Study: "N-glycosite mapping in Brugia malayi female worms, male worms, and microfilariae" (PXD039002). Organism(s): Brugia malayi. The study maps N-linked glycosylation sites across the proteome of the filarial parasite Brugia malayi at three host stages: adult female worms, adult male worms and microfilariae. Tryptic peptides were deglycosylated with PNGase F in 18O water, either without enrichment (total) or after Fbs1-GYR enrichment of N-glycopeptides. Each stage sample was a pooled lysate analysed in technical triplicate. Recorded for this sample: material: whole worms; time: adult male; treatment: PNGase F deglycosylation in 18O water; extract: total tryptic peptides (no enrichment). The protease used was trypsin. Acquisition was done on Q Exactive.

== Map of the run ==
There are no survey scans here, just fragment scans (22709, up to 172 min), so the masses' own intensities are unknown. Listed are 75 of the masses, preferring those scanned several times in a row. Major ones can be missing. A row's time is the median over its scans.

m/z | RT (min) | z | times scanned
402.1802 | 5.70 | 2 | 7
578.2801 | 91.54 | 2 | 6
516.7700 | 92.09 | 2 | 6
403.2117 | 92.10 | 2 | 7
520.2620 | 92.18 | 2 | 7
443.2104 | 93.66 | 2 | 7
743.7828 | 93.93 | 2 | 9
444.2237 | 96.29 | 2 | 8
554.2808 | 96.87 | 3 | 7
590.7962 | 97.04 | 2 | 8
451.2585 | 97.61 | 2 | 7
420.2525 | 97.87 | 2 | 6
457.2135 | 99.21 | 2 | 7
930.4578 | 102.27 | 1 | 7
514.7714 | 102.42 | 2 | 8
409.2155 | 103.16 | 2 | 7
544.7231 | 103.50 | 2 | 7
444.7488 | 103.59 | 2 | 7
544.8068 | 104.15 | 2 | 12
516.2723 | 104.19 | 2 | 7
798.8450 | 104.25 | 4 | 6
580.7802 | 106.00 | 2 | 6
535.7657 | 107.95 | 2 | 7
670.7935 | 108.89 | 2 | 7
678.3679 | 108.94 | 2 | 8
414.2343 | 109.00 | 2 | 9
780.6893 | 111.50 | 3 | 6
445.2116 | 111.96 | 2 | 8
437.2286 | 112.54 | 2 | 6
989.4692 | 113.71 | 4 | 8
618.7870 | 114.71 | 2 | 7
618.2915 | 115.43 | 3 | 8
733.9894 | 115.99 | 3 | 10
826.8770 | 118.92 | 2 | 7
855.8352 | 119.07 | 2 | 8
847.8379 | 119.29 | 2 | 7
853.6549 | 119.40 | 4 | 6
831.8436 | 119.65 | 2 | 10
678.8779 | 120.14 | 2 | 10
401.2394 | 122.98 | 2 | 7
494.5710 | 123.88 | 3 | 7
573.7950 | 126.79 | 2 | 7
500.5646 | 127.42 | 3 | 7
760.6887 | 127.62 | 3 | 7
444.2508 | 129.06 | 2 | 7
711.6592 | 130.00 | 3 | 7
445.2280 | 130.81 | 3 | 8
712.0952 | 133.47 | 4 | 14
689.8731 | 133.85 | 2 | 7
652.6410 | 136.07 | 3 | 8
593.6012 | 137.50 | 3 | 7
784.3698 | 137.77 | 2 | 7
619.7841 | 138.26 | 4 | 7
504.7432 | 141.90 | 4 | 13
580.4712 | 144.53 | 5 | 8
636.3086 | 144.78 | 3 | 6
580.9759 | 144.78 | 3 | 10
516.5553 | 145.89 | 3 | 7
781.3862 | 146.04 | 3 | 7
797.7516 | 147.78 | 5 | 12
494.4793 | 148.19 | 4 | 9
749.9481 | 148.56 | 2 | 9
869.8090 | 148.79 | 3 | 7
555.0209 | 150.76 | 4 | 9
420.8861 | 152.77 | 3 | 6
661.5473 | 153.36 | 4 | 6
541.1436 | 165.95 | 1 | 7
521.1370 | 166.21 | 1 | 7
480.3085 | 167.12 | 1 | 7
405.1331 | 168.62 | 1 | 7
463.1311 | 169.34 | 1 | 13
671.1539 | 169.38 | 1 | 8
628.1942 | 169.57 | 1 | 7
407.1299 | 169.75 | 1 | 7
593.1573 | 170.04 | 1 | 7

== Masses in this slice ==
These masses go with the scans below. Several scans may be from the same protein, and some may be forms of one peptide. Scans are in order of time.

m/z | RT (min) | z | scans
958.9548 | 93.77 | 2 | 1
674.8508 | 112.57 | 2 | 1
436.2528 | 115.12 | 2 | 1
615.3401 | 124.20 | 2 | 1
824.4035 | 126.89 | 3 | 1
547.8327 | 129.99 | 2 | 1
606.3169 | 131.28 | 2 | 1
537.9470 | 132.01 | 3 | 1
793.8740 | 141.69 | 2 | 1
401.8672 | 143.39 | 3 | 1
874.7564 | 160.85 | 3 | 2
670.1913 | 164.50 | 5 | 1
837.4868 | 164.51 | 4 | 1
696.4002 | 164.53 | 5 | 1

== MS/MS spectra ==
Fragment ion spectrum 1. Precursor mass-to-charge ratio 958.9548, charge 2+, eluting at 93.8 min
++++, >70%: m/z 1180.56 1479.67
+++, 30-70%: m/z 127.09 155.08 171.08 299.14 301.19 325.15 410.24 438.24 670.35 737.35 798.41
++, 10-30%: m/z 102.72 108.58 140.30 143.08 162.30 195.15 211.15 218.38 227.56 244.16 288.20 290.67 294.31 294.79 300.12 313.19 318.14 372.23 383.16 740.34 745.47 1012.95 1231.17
Potential peptides: unidentified

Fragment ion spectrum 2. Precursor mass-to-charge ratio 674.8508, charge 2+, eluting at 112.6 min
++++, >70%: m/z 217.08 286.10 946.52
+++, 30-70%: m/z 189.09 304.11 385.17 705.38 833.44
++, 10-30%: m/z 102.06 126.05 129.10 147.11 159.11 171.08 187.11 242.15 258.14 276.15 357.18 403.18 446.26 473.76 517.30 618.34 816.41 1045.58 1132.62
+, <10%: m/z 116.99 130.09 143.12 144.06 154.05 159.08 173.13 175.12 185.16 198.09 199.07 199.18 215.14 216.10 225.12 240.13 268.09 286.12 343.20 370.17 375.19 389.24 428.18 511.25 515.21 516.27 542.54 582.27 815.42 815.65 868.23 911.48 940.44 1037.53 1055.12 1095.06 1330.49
Potential peptides:
1. SESVIQSTAGIEK | 0.99
Assignments: Imm-E at 102.06, y(1)-H2O at 129.10, y(1)-NH3 at 130.09, y(1) at 147.11, SV-CO internal at 159.11, SV internal at 187.11, a(2) at 189.09, QS-H2O internal at 198.09, b(2)-H2O at 199.07, QS internal at 216.10, b(2) at 217.08, IQ internal at 242.15, y(2)-H2O at 258.14, y(2) at 276.15, b(3)-H2O at 286.10, b(3) at 304.11, TAGI internal at 343.20, a(4) at 375.19, b(4)-H2O at 385.17, y(3) at 389.24, b(4) at 403.18, y(4) at 446.26, y(9)(2+) at 473.76, b(5) at 516.27, y(5) at 517.30, y(6) at 618.34, y(7) at 705.38, y(8)-H2O at 815.42, y(8)-NH3 at 816.41, y(8) at 833.44, y(9) at 946.52, y(10) at 1045.58, y(11) at 1132.62

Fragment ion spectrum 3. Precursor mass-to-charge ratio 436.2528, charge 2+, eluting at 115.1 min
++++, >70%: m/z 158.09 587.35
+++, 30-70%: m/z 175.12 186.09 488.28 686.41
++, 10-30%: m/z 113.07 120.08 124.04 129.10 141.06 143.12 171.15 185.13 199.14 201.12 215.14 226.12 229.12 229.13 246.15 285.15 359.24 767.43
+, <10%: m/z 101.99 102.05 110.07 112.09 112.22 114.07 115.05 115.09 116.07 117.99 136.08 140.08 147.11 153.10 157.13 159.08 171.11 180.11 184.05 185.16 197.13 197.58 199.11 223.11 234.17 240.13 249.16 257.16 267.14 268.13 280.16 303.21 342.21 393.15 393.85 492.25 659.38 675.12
Potential peptides:
1. NAVVEIAR | 0.99
Assignments: Imm-E at 102.05, Imm-R-NH3 at 112.09, AV-CO internal at 143.12, IA-CO internal at 157.13, a(2) at 158.09, AV internal at 171.11, VV-CO internal at 171.15, y(1) at 175.12, IA internal at 185.13, b(2) at 186.09, VV internal at 199.14, VE-CO internal at 201.12, VE internal at 229.12, y(2)-NH3 at 229.13, y(2) at 246.15, a(3) at 257.16, b(3)-H2O at 267.14, b(3)-NH3 at 268.13, b(3) at 285.15, y(3)-NH3 at 342.21, y(3) at 359.24, y(4) at 488.28, y(5) at 587.35, y(6) at 686.41

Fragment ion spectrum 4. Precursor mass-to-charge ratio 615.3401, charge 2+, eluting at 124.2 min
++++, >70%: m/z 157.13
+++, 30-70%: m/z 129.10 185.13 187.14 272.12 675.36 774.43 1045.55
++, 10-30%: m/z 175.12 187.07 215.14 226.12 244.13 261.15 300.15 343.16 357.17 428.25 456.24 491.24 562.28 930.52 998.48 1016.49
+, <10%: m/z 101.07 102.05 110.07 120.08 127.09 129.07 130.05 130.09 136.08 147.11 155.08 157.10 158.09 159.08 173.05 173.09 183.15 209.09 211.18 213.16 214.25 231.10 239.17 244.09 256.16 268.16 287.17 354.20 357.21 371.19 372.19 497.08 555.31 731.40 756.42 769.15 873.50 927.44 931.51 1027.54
Potential peptides:
1. ALDGVVLATENK | 0.99
Assignments: Imm-E at 102.05, y(1)-H2O at 129.10, y(1)-NH3 at 130.09, y(1) at 147.11, AT-H2O internal at 155.08, GV internal at 157.10, a(2) at 157.13, DG internal at 173.05, AT internal at 173.09, b(2) at 185.13, VL internal at 213.16, TE internal at 231.10, EN internal at 244.09, y(2)-NH3 at 244.13, GVV internal at 256.16, y(2) at 261.15, DGV internal at 272.12, b(3) at 300.15, b(4) at 357.17, DGVV internal at 371.19, y(3)-H2O at 372.19, y(8)-H2O(2+) at 428.25, b(5) at 456.24, y(4) at 491.24, b(6) at 555.31, y(5) at 562.28, y(6) at 675.36, y(7)-H2O at 756.42, y(7) at 774.43, y(8) at 873.50, y(9) at 930.52, y(10)-H2O at 1027.54, y(10) at 1045.55

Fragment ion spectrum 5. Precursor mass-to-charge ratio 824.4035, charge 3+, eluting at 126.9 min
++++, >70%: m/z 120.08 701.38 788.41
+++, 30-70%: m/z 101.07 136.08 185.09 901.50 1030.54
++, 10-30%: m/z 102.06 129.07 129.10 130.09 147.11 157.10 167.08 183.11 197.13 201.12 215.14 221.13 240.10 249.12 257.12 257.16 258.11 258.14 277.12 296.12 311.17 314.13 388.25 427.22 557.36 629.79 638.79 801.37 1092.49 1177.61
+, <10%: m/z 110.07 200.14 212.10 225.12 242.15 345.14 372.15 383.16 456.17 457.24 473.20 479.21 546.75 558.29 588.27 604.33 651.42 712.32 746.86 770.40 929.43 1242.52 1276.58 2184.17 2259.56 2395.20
Potential peptides:
1. VTQQTNEQYTTFEISPSELQK | 0.99
Assignments: Imm-Q at 101.07, Imm-E at 102.06, Imm-F at 120.08, y(1)-H2O at 129.10, y(1)-NH3 at 130.09, Imm-Y at 136.08, y(1) at 147.11, SP-CO internal at 157.10, SP-H2O internal at 167.08, b(2)-H2O at 183.11, SP internal at 185.09, b(2) at 201.12, TF-CO internal at 221.13, EQ-H2O internal at 240.10, LQ internal at 242.15, TF internal at 249.12, QQ internal at 257.12, y(2)-H2O at 257.16, EQ internal at 258.11, y(2)-NH3 at 258.14, FE internal at 277.12, PSE-H2O internal at 296.12, b(3)-H2O at 311.17, PSE internal at 314.13, TNE internal at 345.14, NEQ internal at 372.15, y(3) at 388.25, EISP internal at 427.22, b(4) at 457.24, QTNE internal at 473.20, TTFE internal at 479.21, b(5) at 558.29, y(5) at 604.33, y(6) at 701.38, y(7)-H2O at 770.40, y(7) at 788.41, b(7) at 801.37, y(8) at 901.50, b(8) at 929.43, y(9) at 1030.54, b(9) at 1092.49, y(10) at 1177.61, b(11)-H2O at 1276.58

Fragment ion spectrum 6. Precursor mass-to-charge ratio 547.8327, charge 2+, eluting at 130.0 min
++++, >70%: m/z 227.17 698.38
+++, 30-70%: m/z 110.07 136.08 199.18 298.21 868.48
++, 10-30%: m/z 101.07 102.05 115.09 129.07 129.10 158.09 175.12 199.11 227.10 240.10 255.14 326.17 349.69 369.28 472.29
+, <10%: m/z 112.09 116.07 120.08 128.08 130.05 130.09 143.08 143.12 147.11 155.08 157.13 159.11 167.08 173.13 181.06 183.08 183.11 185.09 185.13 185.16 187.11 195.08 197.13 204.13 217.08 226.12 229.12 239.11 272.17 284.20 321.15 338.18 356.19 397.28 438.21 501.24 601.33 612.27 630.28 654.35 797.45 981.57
Potential peptides:
1. ILAVPEVTPR | 0.99
Assignments: Imm-E at 102.05, Imm-R-NH3 at 112.09, LA-CO internal at 157.13, y(1)-NH3 at 158.09, y(1) at 175.12, LA internal at 185.13, VP internal at 197.13, TP internal at 199.11, a(2) at 199.18, PE internal at 227.10, b(2) at 227.17, EV internal at 229.12, y(2)-NH3 at 255.14, y(2) at 272.17, LAV internal at 284.20, b(3) at 298.21, VPE internal at 326.17, y(6)(2+) at 349.69, y(3)-NH3 at 356.19, a(4) at 369.28, b(4) at 397.28, y(4) at 472.29, y(5) at 601.33, y(6) at 698.38, y(7) at 797.45, y(8) at 868.48, y(9) at 981.57

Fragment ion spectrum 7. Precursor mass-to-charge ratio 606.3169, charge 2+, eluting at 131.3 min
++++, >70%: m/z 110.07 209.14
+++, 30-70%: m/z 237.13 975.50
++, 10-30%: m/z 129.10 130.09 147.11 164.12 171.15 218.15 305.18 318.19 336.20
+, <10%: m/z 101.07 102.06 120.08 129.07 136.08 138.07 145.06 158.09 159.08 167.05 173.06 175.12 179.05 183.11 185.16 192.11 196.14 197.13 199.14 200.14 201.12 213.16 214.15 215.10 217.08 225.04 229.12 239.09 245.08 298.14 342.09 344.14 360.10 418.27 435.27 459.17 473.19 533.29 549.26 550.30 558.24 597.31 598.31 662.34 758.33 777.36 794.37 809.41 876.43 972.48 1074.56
Potential peptides:
1. HVVVDEDLSAK | 0.99
Assignments: Imm-E at 102.06, Imm-H at 110.07, y(1)-H2O at 129.10, y(1)-NH3 at 130.09, y(1) at 147.11, SA internal at 159.08, VV-CO internal at 171.15, VV internal at 199.14, y(2)-H2O at 200.14, y(2)-NH3 at 201.12, a(2) at 209.14, VD internal at 215.10, DE-CO internal at 217.08, y(2) at 218.15, DL internal at 229.12, b(2) at 237.13, DE internal at 245.08, y(3) at 305.18, b(3)-H2O at 318.19, b(3) at 336.20, DED-H2O internal at 342.09, VDE internal at 344.14, DED internal at 360.10, y(4) at 418.27, b(4) at 435.27, VDED internal at 459.17, DEDL internal at 473.19, y(5) at 533.29, b(5) at 550.30, precursor-H2O(2+) at 597.31, y(7) at 777.36, b(7) at 794.37, y(8) at 876.43, y(9) at 975.50, y(10) at 1074.56
Likely co-fragmented peptide: QIYFITGESR, charge 2, m/z 607.31; its peaks: y(1) at 175.12, y(5) at 549.26, y(6) at 662.34, y(7) at 809.41, y(8) at 972.48

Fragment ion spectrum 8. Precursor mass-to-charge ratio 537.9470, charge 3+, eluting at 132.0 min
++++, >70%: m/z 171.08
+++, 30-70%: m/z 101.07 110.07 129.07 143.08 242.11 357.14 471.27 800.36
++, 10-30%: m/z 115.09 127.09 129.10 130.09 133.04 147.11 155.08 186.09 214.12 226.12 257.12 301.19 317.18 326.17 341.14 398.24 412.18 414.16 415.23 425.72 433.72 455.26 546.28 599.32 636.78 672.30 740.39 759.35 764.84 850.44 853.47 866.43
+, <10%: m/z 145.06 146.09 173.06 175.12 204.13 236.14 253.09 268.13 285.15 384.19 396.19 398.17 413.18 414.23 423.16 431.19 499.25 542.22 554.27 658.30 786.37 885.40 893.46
Potential peptides:
1. KGQTPLDIC[Carbamidomethyl]QPQAR | 0.90
Assignments: Imm-Q at 101.07, Imm-C(cam) at 133.04, y(1) at 175.12, y(4)(2+) at 236.14, b(4) at 415.23, y(4) at 471.27, y(5) at 599.32, b(7) at 740.39, y(6) at 759.35, b(8) at 853.47

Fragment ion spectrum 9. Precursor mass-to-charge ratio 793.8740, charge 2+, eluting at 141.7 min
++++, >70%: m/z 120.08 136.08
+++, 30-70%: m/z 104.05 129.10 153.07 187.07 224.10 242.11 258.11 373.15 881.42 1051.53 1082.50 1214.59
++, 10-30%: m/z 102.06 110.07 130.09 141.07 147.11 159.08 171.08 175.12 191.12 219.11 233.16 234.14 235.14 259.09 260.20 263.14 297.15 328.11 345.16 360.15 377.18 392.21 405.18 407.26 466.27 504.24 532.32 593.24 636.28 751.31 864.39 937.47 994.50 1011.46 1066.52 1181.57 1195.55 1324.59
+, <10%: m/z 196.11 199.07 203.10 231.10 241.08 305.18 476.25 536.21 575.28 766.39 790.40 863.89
Potential peptides:
1. VYEEEFEEPFLR | 0.95
Assignments: Imm-E at 102.06, Imm-F at 120.08, Imm-Y at 136.08, y(1) at 175.12, a(2) at 235.14, b(2) at 263.14, y(4) at 532.32, y(6) at 790.40, y(7) at 937.47, y(8) at 1066.52, y(9) at 1195.55, y(10) at 1324.59
Likely co-fragmented peptide: GEAFVAFIDDESASK, charge 2, m/z 793.37; its peaks: y(1) at 147.11, b(2) at 187.07, y(2) at 234.14, b(3) at 258.11, y(3) at 305.18, y(4) at 392.21, b(4) at 405.18, b(5) at 504.24, b(6) at 575.28, y(6) at 636.28, y(7) at 751.31, y(8) at 864.39, y(9) at 1011.46, y(10) at 1082.50, y(11) at 1181.57

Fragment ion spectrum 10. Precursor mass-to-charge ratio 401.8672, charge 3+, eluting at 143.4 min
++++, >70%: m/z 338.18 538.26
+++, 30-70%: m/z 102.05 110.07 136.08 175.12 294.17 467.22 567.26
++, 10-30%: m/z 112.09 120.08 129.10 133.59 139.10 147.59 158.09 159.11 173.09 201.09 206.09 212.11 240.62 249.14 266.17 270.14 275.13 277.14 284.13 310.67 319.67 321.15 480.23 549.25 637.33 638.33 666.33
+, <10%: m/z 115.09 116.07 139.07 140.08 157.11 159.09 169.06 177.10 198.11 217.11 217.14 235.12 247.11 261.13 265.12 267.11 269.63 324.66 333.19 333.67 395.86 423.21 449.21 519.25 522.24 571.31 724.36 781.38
Potential peptides:
1. RHEGSVAEYR | 0.99
Assignments: Imm-E at 102.05, Imm-H at 110.07, Imm-R-NH3 at 112.09, Imm-Y at 136.08, b(2)-NH3(2+) at 139.07, b(2)(2+) at 147.59, y(1)-H2O at 157.11, y(1)-NH3 at 158.09, AE-CO internal at 173.09, y(1) at 175.12, AE internal at 201.09, b(3)(2+) at 212.11, b(4)(2+) at 240.62, y(7)(3+) at 261.13, a(2) at 266.17, HE internal at 267.11, y(4)(2+) at 269.63, b(5)-H2O(2+) at 275.13, b(2)-NH3 at 277.14, b(5)(2+) at 284.13, b(2) at 294.17, y(2)-NH3 at 321.15, b(6)-H2O(2+) at 324.66, b(6)(2+) at 333.67, y(2) at 338.18, precursor-H2O(3+) at 395.86, b(3) at 423.21, y(3)-H2O at 449.21, y(3) at 467.22, b(4) at 480.23, y(4) at 538.26, b(5)-H2O at 549.25, b(5) at 567.26, y(5) at 637.33, a(6) at 638.33, b(6) at 666.33, y(6) at 724.36, y(7) at 781.38

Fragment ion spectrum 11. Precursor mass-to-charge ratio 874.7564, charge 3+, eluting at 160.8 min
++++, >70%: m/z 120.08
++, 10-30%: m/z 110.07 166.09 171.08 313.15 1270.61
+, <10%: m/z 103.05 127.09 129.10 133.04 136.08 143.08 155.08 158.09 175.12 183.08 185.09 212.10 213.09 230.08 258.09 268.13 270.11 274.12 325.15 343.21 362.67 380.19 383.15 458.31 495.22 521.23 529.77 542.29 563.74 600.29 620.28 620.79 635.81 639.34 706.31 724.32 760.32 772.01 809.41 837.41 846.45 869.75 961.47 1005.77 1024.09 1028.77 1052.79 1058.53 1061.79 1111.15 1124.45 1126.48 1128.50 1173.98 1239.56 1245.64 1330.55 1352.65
Potential peptides:
1. GAM[Oxidation]QDLHELDIIPDPDIC[Carbamidomethyl]DAVLR | 0.90
Assignments: Imm-H at 110.07, Imm-C(cam) at 133.04, y(1)-NH3 at 158.09, y(1) at 175.12, b(3)-CH4SO at 212.10, b(3)-H2O at 258.09, LHE internal at 380.19, y(4) at 458.31, DLHE internal at 495.22, y(9)(2+) at 529.77, b(10)(2+) at 563.74, b(11)(2+) at 620.28, b(11)(2+) iso1 at 620.79, y(11)(2+) at 635.81, y(7) at 846.45, y(8) at 961.47, y(9) at 1058.53, b(10) at 1126.48, b(11) at 1239.56, y(11) at 1270.61, b(12) at 1352.65

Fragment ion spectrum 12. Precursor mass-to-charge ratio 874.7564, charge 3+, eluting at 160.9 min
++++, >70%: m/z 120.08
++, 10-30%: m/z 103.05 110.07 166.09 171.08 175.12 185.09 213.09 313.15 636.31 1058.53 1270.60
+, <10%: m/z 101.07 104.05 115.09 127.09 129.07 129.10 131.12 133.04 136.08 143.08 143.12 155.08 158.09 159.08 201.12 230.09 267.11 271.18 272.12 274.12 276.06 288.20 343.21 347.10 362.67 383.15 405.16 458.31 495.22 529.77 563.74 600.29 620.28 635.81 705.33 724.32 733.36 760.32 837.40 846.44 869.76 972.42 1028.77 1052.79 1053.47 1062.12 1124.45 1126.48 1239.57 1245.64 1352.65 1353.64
Same precursor as scan 11 and at about the same time. Recurring here: that scan's b(12), y(1), y(4), y(7), y(9), y(9)(2+), y(11) and y(11)(2+).
Potential peptides:
1. GAM[Oxidation]QDLHELDIIPDPDIC[Carbamidomethyl]DAVLR | 0.90
Assignments: a(2) at 101.07, Imm-M at 104.05, Imm-H at 110.07, b(2) at 129.07, Imm-C(cam) at 133.04, y(1)-NH3 at 158.09, y(1) at 175.12, y(2)-NH3 at 271.18, y(2) at 288.20, C[Carbamidomethyl]DA internal at 347.10, y(4) at 458.31, DLHE internal at 495.22, y(9)(2+) at 529.77, b(10)(2+) at 563.74, b(11)(2+) at 620.28, y(11)(2+) at 635.81, y(11)(2+) iso1 at 636.31, b(7)-CH4SO at 705.33, y(6) at 733.36, y(7) at 846.44, y(9) at 1058.53, b(10) at 1126.48, b(11) at 1239.57, y(11) at 1270.60, b(12) at 1352.65

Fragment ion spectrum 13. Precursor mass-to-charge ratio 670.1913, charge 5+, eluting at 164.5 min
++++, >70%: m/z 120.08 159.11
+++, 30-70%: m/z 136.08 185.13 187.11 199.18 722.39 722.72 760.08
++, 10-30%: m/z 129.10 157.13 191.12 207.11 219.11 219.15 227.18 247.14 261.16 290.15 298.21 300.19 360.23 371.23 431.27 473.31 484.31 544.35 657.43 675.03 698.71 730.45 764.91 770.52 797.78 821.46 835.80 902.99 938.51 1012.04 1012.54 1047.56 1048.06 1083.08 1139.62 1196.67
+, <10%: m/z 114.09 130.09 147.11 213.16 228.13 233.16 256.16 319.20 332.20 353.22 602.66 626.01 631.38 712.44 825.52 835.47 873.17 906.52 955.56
Potential peptides:
1. SVIAIFVLLLIAAFAYLNFAKLRHEVDATK | 0.99
Assignments: Imm-F at 120.08, y(1)-H2O at 129.10, y(1)-NH3 at 130.09, Imm-Y at 136.08, y(1) at 147.11, IA-CO internal at 157.13, a(2) at 159.11, IA internal at 185.13, b(2) at 187.11, AF-CO internal at 191.12, LL-CO internal at 199.18, VI internal at 213.16, AF internal at 219.11, FV-CO internal at 219.15, LL internal at 227.18, LN internal at 228.13, IF-CO internal at 233.16, FV internal at 247.14, IAA internal at 256.16, IF internal at 261.16, AAF internal at 290.15, IAI internal at 298.21, b(3) at 300.19, y(3) at 319.20, AIF internal at 332.20, b(4)-H2O at 353.22, IFV internal at 360.23, b(4) at 371.23, AIFV internal at 431.27, IFVL internal at 473.31, b(5) at 484.31, y(16)(3+) at 626.01, b(6) at 631.38, y(17)(3+) at 675.03, y(18)(3+) at 698.71, b(7)-H2O at 712.44, y(19)(3+) at 722.39, y(19)(3+) iso1 at 722.72, b(7) at 730.45, y(20)(3+) at 760.08, y(13)(2+) at 764.91, y(21)(3+) at 797.78, y(14)(2+) at 821.46, b(8)-H2O at 825.52, y(22)(3+) at 835.47, y(22)(3+) iso1 at 835.80, y(23)(3+) at 873.17, y(15)(2+) at 902.99, y(16)(2+) at 938.51, y(17)(2+) at 1012.04, y(17)(2+) iso1 at 1012.54, y(18)(2+) at 1047.56, y(18)(2+) iso1 at 1048.06, y(19)(2+) at 1083.08, y(20)(2+) at 1139.62, y(10) at 1196.67

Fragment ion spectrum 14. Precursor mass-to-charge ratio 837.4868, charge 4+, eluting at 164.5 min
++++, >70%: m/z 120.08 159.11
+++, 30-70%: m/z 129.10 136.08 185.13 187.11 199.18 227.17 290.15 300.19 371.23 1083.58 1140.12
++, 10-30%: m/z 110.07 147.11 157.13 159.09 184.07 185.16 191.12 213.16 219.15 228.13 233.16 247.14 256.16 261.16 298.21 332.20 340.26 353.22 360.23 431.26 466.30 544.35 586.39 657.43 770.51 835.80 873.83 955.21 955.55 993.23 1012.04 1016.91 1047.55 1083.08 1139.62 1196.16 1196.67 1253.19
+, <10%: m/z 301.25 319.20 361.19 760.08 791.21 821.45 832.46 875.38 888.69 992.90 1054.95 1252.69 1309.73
Same neutral mass as scan 13, in a different charge state and at about the same time. Recurring here: that scan's y(3), y(10), y(14)(2+), y(17)(2+), y(18)(2+), y(19)(2+), y(20)(2+) and y(20)(3+).
Potential peptides:
1. SVIAIFVLLLIAAFAYLNFAKLRHEVDATK | 0.90
Assignments: Imm-H at 110.07, Imm-F at 120.08, y(1)-H2O at 129.10, Imm-Y at 136.08, y(1) at 147.11, IA-CO internal at 157.13, a(2) at 159.11, IA internal at 185.13, VI-CO internal at 185.16, b(2) at 187.11, LL-CO internal at 199.18, VI internal at 213.16, FV-CO internal at 219.15, LL internal at 227.17, LN internal at 228.13, IF-CO internal at 233.16, FV internal at 247.14, IAA internal at 256.16, IF internal at 261.16, AAF internal at 290.15, IAI internal at 298.21, b(3) at 300.19, y(3) at 319.20, AIF internal at 332.20, LLL internal at 340.26, b(4)-H2O at 353.22, IFV internal at 360.23, AAFA internal at 361.19, b(4) at 371.23, AIFV internal at 431.26, b(5)-H2O at 466.30, y(20)(3+) at 760.08, y(14)(2+) at 821.45, y(25)(3+) at 955.21, y(25)(3+) iso1 at 955.55, y(26)(3+) at 992.90, y(26)(3+) iso1 at 993.23, y(17)(2+) at 1012.04, y(18)(2+) at 1047.55, y(19)(2+) at 1083.08, y(19)(2+) iso1 at 1083.58, y(20)(2+) at 1139.62, y(20)(2+) iso1 at 1140.12, y(21)(2+) at 1196.16, y(10) at 1196.67, y(22)(2+) at 1252.69, y(22)(2+) iso1 at 1253.19

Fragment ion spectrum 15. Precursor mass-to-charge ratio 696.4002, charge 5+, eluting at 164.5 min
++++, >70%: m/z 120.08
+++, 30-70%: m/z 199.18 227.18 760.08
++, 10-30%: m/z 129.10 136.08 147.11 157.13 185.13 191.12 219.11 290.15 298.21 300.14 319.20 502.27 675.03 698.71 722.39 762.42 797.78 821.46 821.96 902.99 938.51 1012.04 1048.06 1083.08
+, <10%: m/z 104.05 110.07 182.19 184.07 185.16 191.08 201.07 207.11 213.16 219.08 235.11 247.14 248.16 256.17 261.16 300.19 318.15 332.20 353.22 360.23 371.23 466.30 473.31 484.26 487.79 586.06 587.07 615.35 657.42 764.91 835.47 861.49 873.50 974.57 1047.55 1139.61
Compared with scan 13, this peptide measures about 131.04 Da heavier. Shared peaks include scan 13's y(18)(2+), y(18)(3+), y(19)(2+), y(19)(3+), y(20)(2+), y(20)(3+), y(21)(3+) and y(22)(3+). Shifted by that mass: scan 13's b(2) to 318.15 (b(3) here), b(4) to 502.27 (b(5) here), b(5) to 615.35 (b(6) here), b(6) to 762.42 (b(7) here), b(7) to 861.49 (b(8) here).
Potential peptides:
1. MSVIAIFVLLLIAAFAYLNFAKLRHEVDATK | 0.99
Assignments: Imm-M at 104.05, Imm-H at 110.07, Imm-F at 120.08, y(1)-H2O at 129.10, Imm-Y at 136.08, y(1) at 147.11, IA-CO internal at 157.13, IA internal at 185.13, VI-CO internal at 185.16, a(2) at 191.08, AF-CO internal at 191.12, LL-CO internal at 199.18, b(2)-H2O at 201.07, AY-CO internal at 207.11, VI internal at 213.16, b(2) at 219.08, AF internal at 219.11, LL internal at 227.18, AY internal at 235.11, FV internal at 247.14, y(2) at 248.16, IAA internal at 256.17, IF internal at 261.16, a(3) at 290.15, IAI internal at 298.21, b(3)-H2O at 300.14, SVI internal at 300.19, b(3) at 318.15, y(3) at 319.20, AIF internal at 332.20, IFV internal at 360.23, SVIA internal at 371.23, IFVL internal at 473.31, b(5)-H2O at 484.26, b(5) at 502.27, b(6) at 615.35, y(17)(3+) at 675.03, y(18)(3+) at 698.71, y(19)(3+) at 722.39, y(20)(3+) at 760.08, b(7) at 762.42, y(13)(2+) at 764.91, y(21)(3+) at 797.78, y(14)(2+) at 821.46, y(14)(2+) iso1 at 821.96, y(22)(3+) at 835.47, b(8) at 861.49, y(15)(2+) at 902.99, y(16)(2+) at 938.51, b(9) at 974.57, y(17)(2+) at 1012.04, y(18)(2+) at 1047.55, y(19)(2+) at 1083.08, y(20)(2+) at 1139.61

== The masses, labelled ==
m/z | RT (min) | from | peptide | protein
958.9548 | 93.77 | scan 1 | unknown | -
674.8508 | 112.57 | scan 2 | SESVIQSTAGIEK | Bm10847, isoform a (A0A0K0IPQ8)
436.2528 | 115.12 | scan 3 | NAVVEIAR | bma-pat-4
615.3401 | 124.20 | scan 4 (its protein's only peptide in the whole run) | ALDGVVLATENK | bma-pas-2 (rests on one peptide)
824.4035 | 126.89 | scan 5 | VTQQTNEQYTTFEISPSELQK | bma-gmpr-1
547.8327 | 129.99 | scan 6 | ILAVPEVTPR | bma-pat-4
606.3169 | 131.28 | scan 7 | HVVVDEDLSAK | bma-pat-4
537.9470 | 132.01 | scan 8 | KGQTPLDIC[Carbamidomethyl]QPQAR | bma-pat-4
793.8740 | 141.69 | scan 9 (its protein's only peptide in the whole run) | VYEEEFEEPFLR | Bma-cul-3 (rests on one peptide)
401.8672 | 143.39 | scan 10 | RHEGSVAEYR | bma-gmpr-1
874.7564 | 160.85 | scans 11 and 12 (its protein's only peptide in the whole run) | GAM[Oxidation]QDLHELDIIPDPDIC[Carbamidomethyl]DAVLR | Bma-cox-5A (rests on one peptide)
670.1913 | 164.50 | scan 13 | SVIAIFVLLLIAAFAYLNFAKLRHEVDATK | Bm10847, isoform a (A0A0K0IPQ8)
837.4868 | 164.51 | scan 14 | SVIAIFVLLLIAAFAYLNFAKLRHEVDATK | Bm10847, isoform a (A0A0K0IPQ8)
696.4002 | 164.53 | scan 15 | MSVIAIFVLLLIAAFAYLNFAKLRHEVDATK | Bm10847, isoform a (A0A0K0IPQ8)

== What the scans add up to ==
- Scans 2, 13, 14 and 15: 3 peptides of Bm10847, isoform a (Bm1_45095, A0A0K0IPQ8). These scans cover residues 1-44 of its 255 residues.
- Scans 3, 6, 7 and 8: 4 peptides of BMA-PAT-4 (bma-pat-4, A0A0H5S8R0). These scans cover residues 149-170, 238-247 and 339-349 of its 467 residues.
- Scans 5 and 10: 2 peptides of GMP reductase (bma-gmpr-1, A0A0K0JBQ6). These scans cover residues 280-289 and 339-359 of its 364 residues.